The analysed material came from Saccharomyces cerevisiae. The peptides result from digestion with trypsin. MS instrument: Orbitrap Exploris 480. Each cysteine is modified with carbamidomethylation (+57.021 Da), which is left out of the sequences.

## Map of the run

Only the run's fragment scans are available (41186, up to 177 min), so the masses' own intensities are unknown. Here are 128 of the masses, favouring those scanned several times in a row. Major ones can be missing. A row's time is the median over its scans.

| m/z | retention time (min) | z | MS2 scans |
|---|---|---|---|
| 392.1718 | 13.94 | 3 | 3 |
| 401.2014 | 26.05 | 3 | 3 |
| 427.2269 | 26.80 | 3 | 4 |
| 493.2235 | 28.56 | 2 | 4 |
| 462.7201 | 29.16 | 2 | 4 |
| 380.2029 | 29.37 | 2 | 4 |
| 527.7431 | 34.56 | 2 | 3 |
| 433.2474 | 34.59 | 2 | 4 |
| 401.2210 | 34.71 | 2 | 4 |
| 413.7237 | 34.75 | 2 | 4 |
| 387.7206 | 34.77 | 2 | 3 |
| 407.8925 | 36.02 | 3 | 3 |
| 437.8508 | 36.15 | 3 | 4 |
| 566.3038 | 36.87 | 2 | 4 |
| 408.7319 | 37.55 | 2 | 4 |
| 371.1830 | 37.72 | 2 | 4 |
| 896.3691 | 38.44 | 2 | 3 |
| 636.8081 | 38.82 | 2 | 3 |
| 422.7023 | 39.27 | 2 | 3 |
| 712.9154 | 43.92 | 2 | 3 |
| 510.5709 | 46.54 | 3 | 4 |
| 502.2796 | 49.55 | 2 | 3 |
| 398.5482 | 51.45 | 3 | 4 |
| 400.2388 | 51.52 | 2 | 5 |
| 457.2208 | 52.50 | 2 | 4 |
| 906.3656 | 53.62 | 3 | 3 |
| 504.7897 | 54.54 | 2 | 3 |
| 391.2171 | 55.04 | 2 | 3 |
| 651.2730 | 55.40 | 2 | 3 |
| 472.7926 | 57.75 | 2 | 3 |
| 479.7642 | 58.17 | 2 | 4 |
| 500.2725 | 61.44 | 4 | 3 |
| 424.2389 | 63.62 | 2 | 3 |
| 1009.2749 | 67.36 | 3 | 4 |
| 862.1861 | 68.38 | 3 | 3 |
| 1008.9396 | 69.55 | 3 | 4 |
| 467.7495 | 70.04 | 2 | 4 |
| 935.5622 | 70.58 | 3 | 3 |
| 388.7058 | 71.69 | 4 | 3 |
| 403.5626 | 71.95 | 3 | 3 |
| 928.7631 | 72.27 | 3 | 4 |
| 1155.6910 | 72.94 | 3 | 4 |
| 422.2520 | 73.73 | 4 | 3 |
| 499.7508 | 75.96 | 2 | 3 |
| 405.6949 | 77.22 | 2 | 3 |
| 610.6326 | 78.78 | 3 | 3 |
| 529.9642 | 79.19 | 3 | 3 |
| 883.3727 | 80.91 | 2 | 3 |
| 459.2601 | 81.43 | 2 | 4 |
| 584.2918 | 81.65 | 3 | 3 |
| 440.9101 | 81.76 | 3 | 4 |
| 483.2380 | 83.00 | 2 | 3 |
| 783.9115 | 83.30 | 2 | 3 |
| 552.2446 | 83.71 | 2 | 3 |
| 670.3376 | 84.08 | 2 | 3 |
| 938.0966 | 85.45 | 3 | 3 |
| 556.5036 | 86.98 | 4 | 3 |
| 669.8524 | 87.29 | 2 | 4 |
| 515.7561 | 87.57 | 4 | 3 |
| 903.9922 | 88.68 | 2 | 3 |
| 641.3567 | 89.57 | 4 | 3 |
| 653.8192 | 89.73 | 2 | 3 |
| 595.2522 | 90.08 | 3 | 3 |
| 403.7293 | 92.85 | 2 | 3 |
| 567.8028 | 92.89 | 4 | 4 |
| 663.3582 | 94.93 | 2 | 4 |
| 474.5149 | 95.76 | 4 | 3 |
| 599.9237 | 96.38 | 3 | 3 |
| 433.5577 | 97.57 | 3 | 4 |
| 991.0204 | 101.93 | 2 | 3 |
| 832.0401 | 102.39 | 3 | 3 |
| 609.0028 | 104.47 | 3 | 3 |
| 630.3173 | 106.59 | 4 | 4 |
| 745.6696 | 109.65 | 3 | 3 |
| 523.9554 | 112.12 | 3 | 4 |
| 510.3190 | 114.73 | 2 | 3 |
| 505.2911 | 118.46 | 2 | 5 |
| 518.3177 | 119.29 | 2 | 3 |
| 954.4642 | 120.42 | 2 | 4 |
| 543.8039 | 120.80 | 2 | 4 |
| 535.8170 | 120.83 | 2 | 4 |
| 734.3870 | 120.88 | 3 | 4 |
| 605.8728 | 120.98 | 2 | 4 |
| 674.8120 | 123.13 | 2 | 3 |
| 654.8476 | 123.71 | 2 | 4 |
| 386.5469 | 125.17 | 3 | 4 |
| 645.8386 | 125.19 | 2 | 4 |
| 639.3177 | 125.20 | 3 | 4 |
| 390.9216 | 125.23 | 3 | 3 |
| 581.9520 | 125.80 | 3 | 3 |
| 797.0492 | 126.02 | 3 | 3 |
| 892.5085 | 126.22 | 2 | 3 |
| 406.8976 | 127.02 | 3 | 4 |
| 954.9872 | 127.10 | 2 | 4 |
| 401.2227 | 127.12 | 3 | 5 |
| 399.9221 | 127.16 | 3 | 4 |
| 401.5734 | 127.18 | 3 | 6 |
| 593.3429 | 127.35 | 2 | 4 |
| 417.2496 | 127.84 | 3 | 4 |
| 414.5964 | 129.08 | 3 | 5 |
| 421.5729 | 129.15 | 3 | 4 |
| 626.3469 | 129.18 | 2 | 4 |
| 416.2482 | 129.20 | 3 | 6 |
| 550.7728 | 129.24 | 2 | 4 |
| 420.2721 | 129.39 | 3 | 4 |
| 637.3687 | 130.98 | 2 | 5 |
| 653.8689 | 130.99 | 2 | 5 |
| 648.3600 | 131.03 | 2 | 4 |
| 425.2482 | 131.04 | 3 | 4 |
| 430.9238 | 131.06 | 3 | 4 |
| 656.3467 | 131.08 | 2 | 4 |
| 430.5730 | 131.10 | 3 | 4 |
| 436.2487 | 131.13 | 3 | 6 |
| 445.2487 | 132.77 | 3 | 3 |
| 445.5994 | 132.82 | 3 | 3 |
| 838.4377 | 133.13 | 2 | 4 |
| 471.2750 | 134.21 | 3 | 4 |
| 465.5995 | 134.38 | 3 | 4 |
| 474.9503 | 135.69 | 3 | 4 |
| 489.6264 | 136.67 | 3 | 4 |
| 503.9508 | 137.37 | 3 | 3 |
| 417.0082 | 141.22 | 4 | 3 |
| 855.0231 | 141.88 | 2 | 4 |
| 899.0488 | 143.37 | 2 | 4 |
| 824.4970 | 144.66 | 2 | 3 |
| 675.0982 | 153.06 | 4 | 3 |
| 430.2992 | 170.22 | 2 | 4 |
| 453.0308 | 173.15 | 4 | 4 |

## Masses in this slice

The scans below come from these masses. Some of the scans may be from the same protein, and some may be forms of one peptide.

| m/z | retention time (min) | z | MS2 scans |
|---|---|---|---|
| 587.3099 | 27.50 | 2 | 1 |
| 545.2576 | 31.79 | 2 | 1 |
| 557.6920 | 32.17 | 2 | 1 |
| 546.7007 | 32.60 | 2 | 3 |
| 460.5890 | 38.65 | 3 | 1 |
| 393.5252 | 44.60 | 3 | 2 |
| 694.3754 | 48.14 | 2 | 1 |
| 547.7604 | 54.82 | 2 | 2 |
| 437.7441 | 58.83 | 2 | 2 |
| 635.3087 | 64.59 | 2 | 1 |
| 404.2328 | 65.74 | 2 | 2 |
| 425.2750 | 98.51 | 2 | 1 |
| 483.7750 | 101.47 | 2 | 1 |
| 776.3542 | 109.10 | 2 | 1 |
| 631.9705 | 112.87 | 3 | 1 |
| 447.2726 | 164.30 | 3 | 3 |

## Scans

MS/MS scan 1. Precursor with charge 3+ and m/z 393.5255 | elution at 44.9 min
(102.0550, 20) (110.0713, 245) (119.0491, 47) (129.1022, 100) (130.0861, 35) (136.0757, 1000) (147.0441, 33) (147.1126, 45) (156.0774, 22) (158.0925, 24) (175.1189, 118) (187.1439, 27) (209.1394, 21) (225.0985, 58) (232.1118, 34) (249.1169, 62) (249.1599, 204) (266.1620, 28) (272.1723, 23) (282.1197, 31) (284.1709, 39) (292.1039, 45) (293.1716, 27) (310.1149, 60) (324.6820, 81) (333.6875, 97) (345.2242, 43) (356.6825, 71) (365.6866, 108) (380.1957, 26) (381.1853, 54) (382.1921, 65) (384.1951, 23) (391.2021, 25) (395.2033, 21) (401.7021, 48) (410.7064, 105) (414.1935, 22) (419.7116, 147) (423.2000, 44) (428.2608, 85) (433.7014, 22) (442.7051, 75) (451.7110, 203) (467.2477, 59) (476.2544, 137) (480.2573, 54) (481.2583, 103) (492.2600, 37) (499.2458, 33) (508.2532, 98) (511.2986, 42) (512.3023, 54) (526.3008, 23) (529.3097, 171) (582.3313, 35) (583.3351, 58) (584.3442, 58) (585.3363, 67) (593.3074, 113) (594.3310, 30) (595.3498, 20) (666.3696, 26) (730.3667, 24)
Ions assigned:
  175.1189 y1+
  345.2242 y3+
  492.2600 y4+
  593.3074 y5+
  730.3667 y6+
  365.6866 y6++
  423.2000 y7++
  451.7110 y8++
  508.2532 y9++
  158.0925 y1-NH3+
  428.2608 y4-CH4SO+
  529.3097 y5-CH4SO+
  666.3696 y6-CH4SO+
  333.6875 y6-CH4SO++
  356.6825 y6-H2O++
  391.2021 y7-CH4SO++
  414.1935 y7-H2O++
  419.7116 y8-CH4SO++
  442.7051 y8-H2O++
  476.2544 y9-CH4SO++
  499.2458 y9-H2O++
  249.1599 a2+
  310.1149 int. GDH
  110.0713 immonium H
  136.0757 immonium Y
Putative IDs:
#1 YLGDHTM[Oxidation]AVR (99%)
From: Cytochrome c oxidase subunit 3 (COX3, P00420)

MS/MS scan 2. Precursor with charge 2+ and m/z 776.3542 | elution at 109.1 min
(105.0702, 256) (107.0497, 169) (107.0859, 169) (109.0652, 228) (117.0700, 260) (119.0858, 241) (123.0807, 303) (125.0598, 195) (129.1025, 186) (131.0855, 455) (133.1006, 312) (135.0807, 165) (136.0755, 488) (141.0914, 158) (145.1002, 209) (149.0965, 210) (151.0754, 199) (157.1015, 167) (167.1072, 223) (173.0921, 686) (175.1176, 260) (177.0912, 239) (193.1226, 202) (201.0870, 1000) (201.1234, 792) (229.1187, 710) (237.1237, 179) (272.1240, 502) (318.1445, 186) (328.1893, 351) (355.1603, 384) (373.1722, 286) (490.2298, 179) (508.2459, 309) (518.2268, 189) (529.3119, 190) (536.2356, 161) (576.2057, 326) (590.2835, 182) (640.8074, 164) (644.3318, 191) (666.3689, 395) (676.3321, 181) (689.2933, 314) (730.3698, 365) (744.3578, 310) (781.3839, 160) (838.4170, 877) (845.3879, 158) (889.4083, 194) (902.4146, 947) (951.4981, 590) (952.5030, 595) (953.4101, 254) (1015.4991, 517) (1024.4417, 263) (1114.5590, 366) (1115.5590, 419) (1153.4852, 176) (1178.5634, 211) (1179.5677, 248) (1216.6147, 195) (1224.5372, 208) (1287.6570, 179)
Ions assigned:
  576.2057 y5+
  689.2933 y6+
  953.4101 y8+
  1024.4417 y9+
  1153.4852 y10+
  1224.5372 y11+
  229.1187 b2+
  328.1893 b3+
  1015.4991 b10-H2O+
  201.1234 a2+
  272.1240 int. AEA
  373.1722 int. AEAT
  136.0755 immonium Y
Putative IDs:
#1 DIVAEATYLGDH[Oxidation]TM (90%)
#2 DIVAEATYLGDHTM[Oxidation] (10%)
From: Cytochrome c oxidase subunit 3 (COX3, P00420)

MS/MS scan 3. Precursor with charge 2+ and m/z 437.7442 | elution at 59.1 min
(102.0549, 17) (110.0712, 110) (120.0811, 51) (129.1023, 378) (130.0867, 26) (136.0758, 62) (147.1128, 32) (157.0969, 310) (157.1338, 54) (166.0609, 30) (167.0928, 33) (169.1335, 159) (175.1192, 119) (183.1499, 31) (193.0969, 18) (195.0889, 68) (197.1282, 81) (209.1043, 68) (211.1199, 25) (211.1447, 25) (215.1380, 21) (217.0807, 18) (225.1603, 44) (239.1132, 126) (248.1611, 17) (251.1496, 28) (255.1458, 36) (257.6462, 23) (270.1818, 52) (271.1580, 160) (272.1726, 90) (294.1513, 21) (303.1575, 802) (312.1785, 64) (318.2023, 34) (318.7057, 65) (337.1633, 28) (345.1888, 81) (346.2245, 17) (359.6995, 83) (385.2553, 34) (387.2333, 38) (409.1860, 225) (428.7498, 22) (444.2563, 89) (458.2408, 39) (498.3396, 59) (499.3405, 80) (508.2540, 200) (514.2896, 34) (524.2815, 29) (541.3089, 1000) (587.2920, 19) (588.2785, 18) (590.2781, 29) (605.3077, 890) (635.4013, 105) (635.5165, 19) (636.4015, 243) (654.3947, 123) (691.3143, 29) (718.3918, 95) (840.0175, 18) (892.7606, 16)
Ions assigned:
  175.1192 y1+
  409.1860 y3+
  508.2540 y4+
  605.3077 y5+
  303.1575 y5++
  718.3918 y6+
  359.6995 y6++
  157.0969 b2+
  270.1818 b3+
  345.1888 y3-CH4SO+
  444.2563 y4-CH4SO+
  541.3089 y5-CH4SO+
  587.2920 y5-H2O+
  588.2785 y5-NH3+
  271.1580 y5-CH4SO++
  294.1513 y5-H2O++
  654.3947 y6-CH4SO+
  129.1023 a2+
  169.1335 int. PV-CO
  183.1499 int. LP-CO
  197.1282 int. PV
  211.1447 int. LP
Putative IDs:
#1 GVLPVSM[Oxidation]R (99%)
From: Tricarboxylate transport protein (CTP1, P38152)

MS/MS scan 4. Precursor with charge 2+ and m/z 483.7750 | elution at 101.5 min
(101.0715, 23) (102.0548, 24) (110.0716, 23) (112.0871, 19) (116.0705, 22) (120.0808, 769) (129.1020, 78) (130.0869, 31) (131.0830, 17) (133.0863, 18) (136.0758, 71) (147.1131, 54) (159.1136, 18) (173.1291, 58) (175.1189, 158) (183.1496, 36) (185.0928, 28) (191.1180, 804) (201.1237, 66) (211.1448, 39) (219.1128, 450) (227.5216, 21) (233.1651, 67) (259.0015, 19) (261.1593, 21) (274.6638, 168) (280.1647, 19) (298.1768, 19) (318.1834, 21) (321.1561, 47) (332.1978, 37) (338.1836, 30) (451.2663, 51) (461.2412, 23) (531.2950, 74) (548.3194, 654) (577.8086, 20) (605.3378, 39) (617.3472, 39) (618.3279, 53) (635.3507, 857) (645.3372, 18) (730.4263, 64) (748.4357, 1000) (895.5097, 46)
Ions assigned:
  175.1189 y1+
  338.1836 y2+
  451.2663 y3+
  548.3194 y4+
  274.6638 y4++
  635.3507 y5+
  318.1834 y5++
  748.4357 y6+
  895.5097 y7+
  219.1128 b2+
  332.1978 b3+
  321.1561 y2-NH3+
  531.2950 y4-NH3+
  617.3472 y5-H2O+
  618.3279 y5-NH3+
  730.4263 y6-H2O+
  191.1180 a2+
  173.1291 int. LS-CO
  183.1496 int. PL-CO
  185.0928 int. SP
  201.1237 int. LS
  211.1448 int. PL
  233.1651 int. FL-CO
  261.1593 int. FL
  280.1647 int. LSP-H2O
  298.1768 int. LSP
  461.2412 int. SPLY
  112.0871 immonium R-NH3
  120.0808 immonium F
  136.0758 immonium Y
Putative IDs:
#1 AFLSPLYR (99%)
From: Peroxisomal biogenesis factor 2 (PEX2, P32800)

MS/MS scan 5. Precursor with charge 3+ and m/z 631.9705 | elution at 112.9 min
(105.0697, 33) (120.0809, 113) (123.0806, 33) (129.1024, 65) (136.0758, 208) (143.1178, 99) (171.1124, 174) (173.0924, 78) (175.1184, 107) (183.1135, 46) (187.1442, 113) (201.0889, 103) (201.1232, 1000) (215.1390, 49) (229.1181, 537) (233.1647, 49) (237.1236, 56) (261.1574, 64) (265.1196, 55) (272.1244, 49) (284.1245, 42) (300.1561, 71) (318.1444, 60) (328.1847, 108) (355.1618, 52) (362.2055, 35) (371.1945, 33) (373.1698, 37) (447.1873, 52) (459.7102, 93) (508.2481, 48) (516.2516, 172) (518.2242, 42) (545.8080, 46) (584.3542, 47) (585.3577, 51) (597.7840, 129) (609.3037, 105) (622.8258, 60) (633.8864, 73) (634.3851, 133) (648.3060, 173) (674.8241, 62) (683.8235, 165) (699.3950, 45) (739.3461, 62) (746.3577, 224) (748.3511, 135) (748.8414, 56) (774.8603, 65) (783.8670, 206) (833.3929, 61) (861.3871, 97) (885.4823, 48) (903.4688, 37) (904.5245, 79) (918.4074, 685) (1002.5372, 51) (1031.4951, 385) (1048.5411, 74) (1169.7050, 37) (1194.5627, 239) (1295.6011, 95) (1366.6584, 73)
Compared with scan 2, this peptide measures about 342.20 Da heavier. The peaks in common include that scan's b2+ and b3+. Shifted by that mass: scan 2's y5+ to 918.4074 (y8+ here), y6+ to 1031.4951 (y9+ here), y8+ to 1295.6011 (y11+ here), y9+ to 1366.6584 (y12+ here).
Ions assigned:
  175.1184 y1+
  508.2481 y4+
  609.3037 y5+
  746.3577 y6+
  861.3871 y7+
  918.4074 y8+
  459.7102 y8++
  1031.4951 y9+
  516.2516 y9++
  1194.5627 y10+
  597.7840 y10++
  1295.6011 y11+
  648.3060 y11++
  1366.6584 y12+
  683.8235 y12++
  748.3511 y13++
  783.8670 y14++
  833.3929 y15++
  229.1181 b2+
  328.1847 b3+
  674.8241 y12-H2O++
  739.3461 y13-H2O++
  774.8603 y14-H2O++
  201.1232 a2+
  143.1178 int. VA-CO
  171.1124 int. VA
  173.0924 int. AT
  201.0889 int. AE
  237.1236 int. TY-CO
  265.1196 int. TY
  272.1244 int. AEA
  300.1561 int. VAE
  371.1945 int. VAEA
  373.1698 int. AEAT
  136.0758 immonium Y
Putative IDs:
#1 DIVAEATYLGDHTM[Dioxidation]AVR (85%)
#2 another sequence or form (15%)
From: Cytochrome c oxidase subunit 3 (COX3, P00420)

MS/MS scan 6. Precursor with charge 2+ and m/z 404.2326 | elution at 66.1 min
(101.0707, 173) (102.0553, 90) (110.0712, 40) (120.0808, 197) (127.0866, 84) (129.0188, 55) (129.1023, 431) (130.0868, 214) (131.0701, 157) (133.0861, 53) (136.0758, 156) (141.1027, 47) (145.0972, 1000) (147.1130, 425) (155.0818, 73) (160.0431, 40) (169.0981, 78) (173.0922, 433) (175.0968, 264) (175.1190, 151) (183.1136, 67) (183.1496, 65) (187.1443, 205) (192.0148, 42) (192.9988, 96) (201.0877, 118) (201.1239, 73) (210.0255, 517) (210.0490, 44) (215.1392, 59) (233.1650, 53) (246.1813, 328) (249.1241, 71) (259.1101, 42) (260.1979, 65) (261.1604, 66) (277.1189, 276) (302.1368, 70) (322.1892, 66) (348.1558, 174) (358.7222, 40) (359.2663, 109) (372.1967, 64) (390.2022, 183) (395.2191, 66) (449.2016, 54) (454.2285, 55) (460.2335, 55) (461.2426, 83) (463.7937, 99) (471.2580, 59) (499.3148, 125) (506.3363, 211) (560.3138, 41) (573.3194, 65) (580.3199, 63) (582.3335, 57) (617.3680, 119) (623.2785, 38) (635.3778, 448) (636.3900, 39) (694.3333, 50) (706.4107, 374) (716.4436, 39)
Ions assigned:
  147.1130 y1+
  246.1813 y2+
  359.2663 y3+
  506.3363 y4+
  635.3778 y5+
  706.4107 y6+
  173.0922 b2+
  302.1368 b3+
  449.2016 b4+
  129.1023 y1-H2O+
  130.0868 y1-NH3+
  617.3680 y5-H2O+
  155.0818 b2-H2O+
  145.0972 a2+
  201.0877 int. AE
  233.1650 int. FI-CO
  249.1241 int. EF-CO
  259.1101 int. EF-H2O
  261.1604 int. FI
  277.1189 int. EF
  348.1558 int. AEF
  390.2022 int. EFI
  461.2426 int. AEFI
  102.0553 immonium E
  120.0808 immonium F
Putative IDs:
#1 TAEFIVK (99%)
From: Large ribosomal subunit protein mL46 (MRPL17, P36528)

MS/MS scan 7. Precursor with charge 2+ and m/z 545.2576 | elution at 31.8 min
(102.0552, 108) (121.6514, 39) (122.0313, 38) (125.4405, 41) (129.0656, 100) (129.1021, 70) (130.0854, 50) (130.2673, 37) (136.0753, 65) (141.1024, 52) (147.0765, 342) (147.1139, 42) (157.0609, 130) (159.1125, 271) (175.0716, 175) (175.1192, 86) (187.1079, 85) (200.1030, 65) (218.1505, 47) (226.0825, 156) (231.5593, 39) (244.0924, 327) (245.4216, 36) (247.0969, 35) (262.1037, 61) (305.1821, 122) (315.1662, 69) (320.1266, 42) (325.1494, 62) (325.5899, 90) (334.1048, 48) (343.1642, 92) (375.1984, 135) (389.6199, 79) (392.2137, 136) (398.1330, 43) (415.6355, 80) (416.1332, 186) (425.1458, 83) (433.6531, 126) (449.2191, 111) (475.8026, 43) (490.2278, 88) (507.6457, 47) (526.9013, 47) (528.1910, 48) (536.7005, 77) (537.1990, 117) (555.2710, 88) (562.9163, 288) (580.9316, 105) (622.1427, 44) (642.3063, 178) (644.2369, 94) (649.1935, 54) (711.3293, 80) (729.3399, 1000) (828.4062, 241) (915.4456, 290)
Ions assigned:
  147.1139 y1+
  218.1505 y2+
  305.1821 y3+
  392.2137 y4+
  555.2710 y5+
  642.3063 y6+
  729.3399 y7+
  828.4062 y8+
  915.4456 y9+
  175.0716 b2+
  262.1037 b3+
  129.1021 y1-H2O+
  130.0854 y1-NH3+
  711.3293 y7-H2O+
  449.2191 y9-H2O++
  157.0609 b2-H2O+
  244.0924 b3-H2O+
  343.1642 b4-H2O+
  147.0765 a2+
  159.1125 int. SV-CO
  187.1079 int. SV
  136.0753 immonium Y
Putative IDs:
#1 SSSVSSYSSAK (99%)
From: Small ribosomal subunit protein mS29 (RSM23, Q01163)

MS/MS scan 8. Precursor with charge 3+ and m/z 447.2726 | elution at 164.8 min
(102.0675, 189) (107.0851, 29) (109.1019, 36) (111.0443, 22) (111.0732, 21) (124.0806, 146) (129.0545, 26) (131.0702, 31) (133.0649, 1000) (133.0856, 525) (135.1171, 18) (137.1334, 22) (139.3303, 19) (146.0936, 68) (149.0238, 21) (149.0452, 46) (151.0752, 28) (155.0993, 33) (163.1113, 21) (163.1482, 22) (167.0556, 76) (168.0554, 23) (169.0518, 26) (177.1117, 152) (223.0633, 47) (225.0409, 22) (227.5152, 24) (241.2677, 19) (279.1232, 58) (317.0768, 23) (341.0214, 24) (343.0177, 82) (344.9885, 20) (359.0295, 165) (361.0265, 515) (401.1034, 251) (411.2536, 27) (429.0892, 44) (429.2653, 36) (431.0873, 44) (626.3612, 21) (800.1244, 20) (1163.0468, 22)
Ions assigned: none
Putative IDs: no peptide assigned

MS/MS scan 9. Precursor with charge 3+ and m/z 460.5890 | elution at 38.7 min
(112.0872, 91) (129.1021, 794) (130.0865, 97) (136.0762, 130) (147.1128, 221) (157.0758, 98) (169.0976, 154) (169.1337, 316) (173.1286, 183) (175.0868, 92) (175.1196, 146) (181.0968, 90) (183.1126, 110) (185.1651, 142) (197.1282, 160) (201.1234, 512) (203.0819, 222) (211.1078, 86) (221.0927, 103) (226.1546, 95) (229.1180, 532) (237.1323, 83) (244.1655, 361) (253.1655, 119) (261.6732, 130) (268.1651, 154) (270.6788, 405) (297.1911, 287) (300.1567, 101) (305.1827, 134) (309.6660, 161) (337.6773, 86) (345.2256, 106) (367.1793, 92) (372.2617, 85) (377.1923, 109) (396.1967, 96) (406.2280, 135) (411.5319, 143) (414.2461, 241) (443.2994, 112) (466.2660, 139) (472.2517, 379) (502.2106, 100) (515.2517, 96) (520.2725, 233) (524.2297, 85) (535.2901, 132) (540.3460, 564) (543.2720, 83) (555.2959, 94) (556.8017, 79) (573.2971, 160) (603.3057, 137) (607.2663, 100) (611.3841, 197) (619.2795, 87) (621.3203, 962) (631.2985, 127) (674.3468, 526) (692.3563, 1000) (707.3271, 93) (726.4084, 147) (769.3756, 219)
Ions assigned:
  147.1128 y1+
  244.1655 y2+
  372.2617 y3+
  443.2994 y4+
  540.3460 y5+
  270.6788 y5++
  611.3841 y6+
  726.4084 y7+
  556.8017 y11++
  197.1282 b2+
  268.1651 b3+
  466.2660 b5+
  769.3756 b8+
  129.1021 y1-H2O+
  130.0865 y1-NH3+
  226.1546 y2-H2O+
  535.2901 b6-H2O+
  169.1337 a2+
  297.1911 int. PAK
  502.2106 int. PTSTD
Putative IDs:
#1 PVAPTSTDAPAKPK (99%)
From: Mitochondrial distribution and morphology protein 38 (MDM38, Q08179)

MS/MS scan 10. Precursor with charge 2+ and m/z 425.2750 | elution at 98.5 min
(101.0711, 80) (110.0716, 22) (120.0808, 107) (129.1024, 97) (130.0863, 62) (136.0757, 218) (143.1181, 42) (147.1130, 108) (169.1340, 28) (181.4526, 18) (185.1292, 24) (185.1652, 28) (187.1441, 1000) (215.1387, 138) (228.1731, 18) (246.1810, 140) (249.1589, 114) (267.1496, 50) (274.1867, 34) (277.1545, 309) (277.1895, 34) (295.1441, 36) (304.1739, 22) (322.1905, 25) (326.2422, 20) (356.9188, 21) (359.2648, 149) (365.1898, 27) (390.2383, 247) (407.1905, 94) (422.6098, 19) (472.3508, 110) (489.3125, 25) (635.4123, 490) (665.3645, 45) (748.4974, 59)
Ions assigned:
  147.1130 y1+
  246.1810 y2+
  359.2648 y3+
  472.3508 y4+
  635.4123 y5+
  748.4974 y6+
  215.1387 b2+
  129.1024 y1-H2O+
  130.0863 y1-NH3+
  187.1441 a2+
  249.1589 int. LY-CO
  277.1545 int. LY
  326.2422 int. LLV
  390.2383 int. LYL
  136.0757 immonium Y
Putative IDs:
#1 TLYLLVK (98%)
From: Large ribosomal subunit protein mL46 (MRPL17, P36528) (or a close relative)

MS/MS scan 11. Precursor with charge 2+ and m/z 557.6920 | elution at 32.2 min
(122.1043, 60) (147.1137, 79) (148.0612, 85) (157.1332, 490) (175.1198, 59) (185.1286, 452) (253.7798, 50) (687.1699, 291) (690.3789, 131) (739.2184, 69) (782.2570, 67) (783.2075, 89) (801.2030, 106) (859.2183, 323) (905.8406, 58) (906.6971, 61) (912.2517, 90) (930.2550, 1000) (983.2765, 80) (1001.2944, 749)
Ions assigned:
  148.0612 y1+
  687.1699 y6+
  859.2183 y8+
  930.2550 y9+
  1001.2944 y10+
  185.1286 b2+
  912.2517 y9-H2O+
  983.2765 y10-H2O+
  157.1332 a2+
Putative IDs:
#1 IAAGDGDDDDE + a sodium ion in place of a proton (+21.982 Da) (site open) (90%)
From: Cytochrome b-c1 complex subunit 9, mitochondrial (QCR9, P22289)

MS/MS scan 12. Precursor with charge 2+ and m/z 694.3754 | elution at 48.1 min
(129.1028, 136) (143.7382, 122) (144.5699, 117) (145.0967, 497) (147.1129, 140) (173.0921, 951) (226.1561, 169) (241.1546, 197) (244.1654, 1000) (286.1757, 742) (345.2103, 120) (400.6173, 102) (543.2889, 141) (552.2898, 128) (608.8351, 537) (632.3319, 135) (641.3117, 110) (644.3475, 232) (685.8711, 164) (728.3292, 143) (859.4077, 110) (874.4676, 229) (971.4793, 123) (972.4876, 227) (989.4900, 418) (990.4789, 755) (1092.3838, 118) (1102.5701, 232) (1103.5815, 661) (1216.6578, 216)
Ions assigned:
  147.1129 y1+
  244.1654 y2+
  345.2103 y3+
  874.4676 y8+
  989.4900 y9+
  1102.5701 y10+
  173.0921 b2+
  286.1757 b3+
  129.1028 y1-H2O+
  226.1561 y2-H2O+
  971.4793 y9-H2O+
  145.0967 a2+
Putative IDs:
#1 TALIDDKQSATPK (99%)
From: Tricarboxylate transport protein (CTP1, P38152)

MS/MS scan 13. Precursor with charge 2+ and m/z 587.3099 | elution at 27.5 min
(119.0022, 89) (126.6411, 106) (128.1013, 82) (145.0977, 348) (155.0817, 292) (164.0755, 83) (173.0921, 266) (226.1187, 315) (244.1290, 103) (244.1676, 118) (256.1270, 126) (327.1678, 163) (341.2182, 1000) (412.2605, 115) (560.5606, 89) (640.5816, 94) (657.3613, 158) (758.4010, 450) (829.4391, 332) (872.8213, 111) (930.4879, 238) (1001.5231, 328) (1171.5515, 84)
Ions assigned:
  244.1676 y2+
  341.2182 y3+
  412.2605 y4+
  657.3613 y7+
  758.4010 y8+
  829.4391 y9+
  930.4879 y10+
  1001.5231 y11+
  173.0921 b2+
  244.1290 b3+
  155.0817 b2-H2O+
  226.1187 b3-H2O+
  327.1678 b4-H2O+
  145.0977 a2+
  256.1270 int. SAP
Putative IDs:
#1 ATATATASSAPPK (99%)
From: Large ribosomal subunit protein mL46 (MRPL17, P36528)

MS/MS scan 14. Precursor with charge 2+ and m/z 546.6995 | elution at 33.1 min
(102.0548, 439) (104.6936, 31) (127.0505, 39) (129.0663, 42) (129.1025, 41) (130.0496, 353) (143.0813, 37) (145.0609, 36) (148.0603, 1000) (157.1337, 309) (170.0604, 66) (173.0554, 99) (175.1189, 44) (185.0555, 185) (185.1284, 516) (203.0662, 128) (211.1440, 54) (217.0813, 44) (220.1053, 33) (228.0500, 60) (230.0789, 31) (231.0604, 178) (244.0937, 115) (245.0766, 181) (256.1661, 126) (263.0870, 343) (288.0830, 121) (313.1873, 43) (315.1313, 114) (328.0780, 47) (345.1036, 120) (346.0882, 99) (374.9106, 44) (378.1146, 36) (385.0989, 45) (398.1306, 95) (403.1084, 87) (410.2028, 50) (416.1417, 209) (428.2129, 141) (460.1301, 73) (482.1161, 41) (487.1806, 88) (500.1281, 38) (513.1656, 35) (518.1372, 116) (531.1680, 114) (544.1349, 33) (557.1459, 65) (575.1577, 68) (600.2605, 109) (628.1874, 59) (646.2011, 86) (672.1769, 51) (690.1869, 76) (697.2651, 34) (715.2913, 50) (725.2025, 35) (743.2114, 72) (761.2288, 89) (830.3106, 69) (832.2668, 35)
Ions assigned:
  148.0603 y1+
  263.0870 y2+
  378.1146 y3+
  185.1284 b2+
  256.1661 b3+
  313.1873 b4+
  428.2129 b5+
  600.2605 b7+
  715.2913 b8+
  830.3106 b9+
  130.0496 y1-H2O+
  245.0766 y2-H2O+
  410.2028 b5-H2O+
  157.1337 a2+
  129.0663 int. AG
  143.0813 int. AA
  145.0609 int. GD-CO
  173.0554 int. GD
  203.0662 int. DD-CO
  230.0789 int. GDG
  231.0604 int. DD
  244.0937 int. AGD
  288.0830 int. DGD
  315.1313 int. AAGD
  345.1036 int. GDGD
  346.0882 int. DDD
  403.1084 int. DGDD
  102.0548 immonium E
Putative IDs:
#1 IAAGDGDDDDE (99%)
From: Cytochrome b-c1 complex subunit 9, mitochondrial (QCR9, P22289)

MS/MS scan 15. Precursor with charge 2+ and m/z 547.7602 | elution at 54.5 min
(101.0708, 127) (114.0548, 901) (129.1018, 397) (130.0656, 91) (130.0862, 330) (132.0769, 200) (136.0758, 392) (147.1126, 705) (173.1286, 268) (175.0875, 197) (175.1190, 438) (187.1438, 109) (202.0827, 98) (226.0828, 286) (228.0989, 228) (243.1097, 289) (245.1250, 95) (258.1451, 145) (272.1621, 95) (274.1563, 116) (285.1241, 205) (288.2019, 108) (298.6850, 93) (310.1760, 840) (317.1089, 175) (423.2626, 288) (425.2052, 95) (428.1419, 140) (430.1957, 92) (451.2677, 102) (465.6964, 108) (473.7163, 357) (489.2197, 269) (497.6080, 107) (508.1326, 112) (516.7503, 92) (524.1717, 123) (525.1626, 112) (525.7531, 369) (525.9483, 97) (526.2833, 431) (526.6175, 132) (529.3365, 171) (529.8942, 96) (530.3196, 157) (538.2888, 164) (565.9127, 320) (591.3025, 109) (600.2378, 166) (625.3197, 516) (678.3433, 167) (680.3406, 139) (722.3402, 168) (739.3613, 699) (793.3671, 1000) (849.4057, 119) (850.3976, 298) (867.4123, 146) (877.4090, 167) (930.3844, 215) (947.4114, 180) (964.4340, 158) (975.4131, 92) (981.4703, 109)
Ions assigned:
  147.1126 y1+
  310.1760 y2+
  423.2626 y3+
  538.2888 y4+
  625.3197 y5+
  739.3613 y6+
  867.4123 y7+
  981.4703 y8+
  114.0548 b1+
  228.0989 b2+
  129.1018 y1-H2O+
  130.0862 y1-NH3+
  722.3402 y6-NH3+
  849.4057 y7-H2O+
  850.3976 y7-NH3+
  425.2052 y7-H2O++
  964.4340 y8-NH3+
  930.3844 b8-H2O+
  202.0827 int. NS
  243.1097 int. NQ
  317.1089 int. NSD
  430.1957 int. NSDL
  101.0708 immonium Q
  136.0758 immonium Y
Putative IDs:
#1 [Acetyl]-ANQNSDLYK (99%)
From: Uncharacterized mitochondrial carrier YFR045W (YFR045W, P43617) (or a close relative)

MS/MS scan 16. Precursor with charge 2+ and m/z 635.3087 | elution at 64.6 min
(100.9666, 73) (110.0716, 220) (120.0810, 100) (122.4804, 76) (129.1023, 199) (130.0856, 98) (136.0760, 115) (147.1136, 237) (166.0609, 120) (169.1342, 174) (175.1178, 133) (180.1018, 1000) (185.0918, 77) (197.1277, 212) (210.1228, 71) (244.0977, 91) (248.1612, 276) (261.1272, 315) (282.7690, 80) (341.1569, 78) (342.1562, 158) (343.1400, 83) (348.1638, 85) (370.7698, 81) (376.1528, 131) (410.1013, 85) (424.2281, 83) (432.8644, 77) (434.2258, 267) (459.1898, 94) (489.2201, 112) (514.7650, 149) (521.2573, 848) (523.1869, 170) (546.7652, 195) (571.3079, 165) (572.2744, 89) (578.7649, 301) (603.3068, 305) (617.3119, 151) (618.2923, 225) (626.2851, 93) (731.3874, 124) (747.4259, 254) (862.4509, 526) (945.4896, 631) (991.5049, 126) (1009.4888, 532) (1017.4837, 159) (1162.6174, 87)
Ions assigned:
  147.1136 y1+
  248.1612 y2+
  434.2258 y4+
  521.2573 y5+
  747.4259 y7+
  862.4509 y8+
  1009.4888 y9+
  578.7649 y10++
  261.1272 b2+
  523.1869 b4+
  129.1023 y1-H2O+
  130.0856 y1-NH3+
  617.3119 y6-NH3+
  945.4896 y9-CH4SO+
  546.7652 y10-CH4SO++
  197.1277 b2-CH4SO+
  459.1898 b4-CH4SO+
  572.2744 b5-CH4SO+
  603.3068 parent-CH4SO++
  376.1528 int. M[Oxidation]DI
Putative IDs:
#1 LM[Oxidation]M[Oxidation]DIISGETK (99%)
From: Small ribosomal subunit protein mS29 (RSM23, Q01163)

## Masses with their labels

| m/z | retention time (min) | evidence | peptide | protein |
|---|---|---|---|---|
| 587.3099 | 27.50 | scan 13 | ATATATASSAPPK | MRPL17 |
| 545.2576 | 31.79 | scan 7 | SSSVSSYSSAK | RSM23 |
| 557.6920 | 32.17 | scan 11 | IAAGDGDDDDE plus a sodium ion in place of a proton (+21.982 Da), site not determined | QCR9 |
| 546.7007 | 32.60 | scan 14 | IAAGDGDDDDE | QCR9 |
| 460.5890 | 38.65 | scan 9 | PVAPTSTDAPAKPK | MDM38 |
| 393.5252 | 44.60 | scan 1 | YLGDHTM[Oxidation]AVR | COX3 |
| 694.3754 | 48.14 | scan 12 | TALIDDKQSATPK | CTP1 |
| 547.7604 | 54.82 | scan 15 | [Acetyl]-ANQNSDLYK | YFR045W (or a close relative) |
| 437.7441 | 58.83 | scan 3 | GVLPVSM[Oxidation]R | CTP1 |
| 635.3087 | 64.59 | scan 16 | LM[Oxidation]M[Oxidation]DIISGETK | RSM23 |
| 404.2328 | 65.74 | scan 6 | TAEFIVK | MRPL17 |
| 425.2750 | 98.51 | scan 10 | TLYLLVK | MRPL17 (or a close relative) |
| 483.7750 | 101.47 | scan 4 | AFLSPLYR | PEX2 |
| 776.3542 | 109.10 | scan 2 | DIVAEATYLGDH[Oxidation]TM (site uncertain) | COX3 |
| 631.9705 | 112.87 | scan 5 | DIVAEATYLGDHTM[Dioxidation]AVR | COX3 |
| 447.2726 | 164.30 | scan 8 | unassigned | - |

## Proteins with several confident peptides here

- Scans 1, 2 and 5: 3 peptides of Cytochrome c oxidase subunit 3 (COX3, P00420). These scans cover residues 68-84 of its 269 residues.
- Scans 3 and 12: 2 peptides of Tricarboxylate transport protein (CTP1, P38152). These scans cover residues 135-147 and 174-181 of its 299 residues.
- Scans 6, 10 and 13: 3 peptides of Large ribosomal subunit protein mL46 (MRPL17, P36528). These scans cover residues 12-24, 165-171 and 227-233 of its 281 residues. 1 of the peptides could also come from a close relative.
- Scans 7 and 16: 2 peptides of Small ribosomal subunit protein mS29 (RSM23, Q01163). These scans cover residues 39-49 and 323-333 of its 450 residues.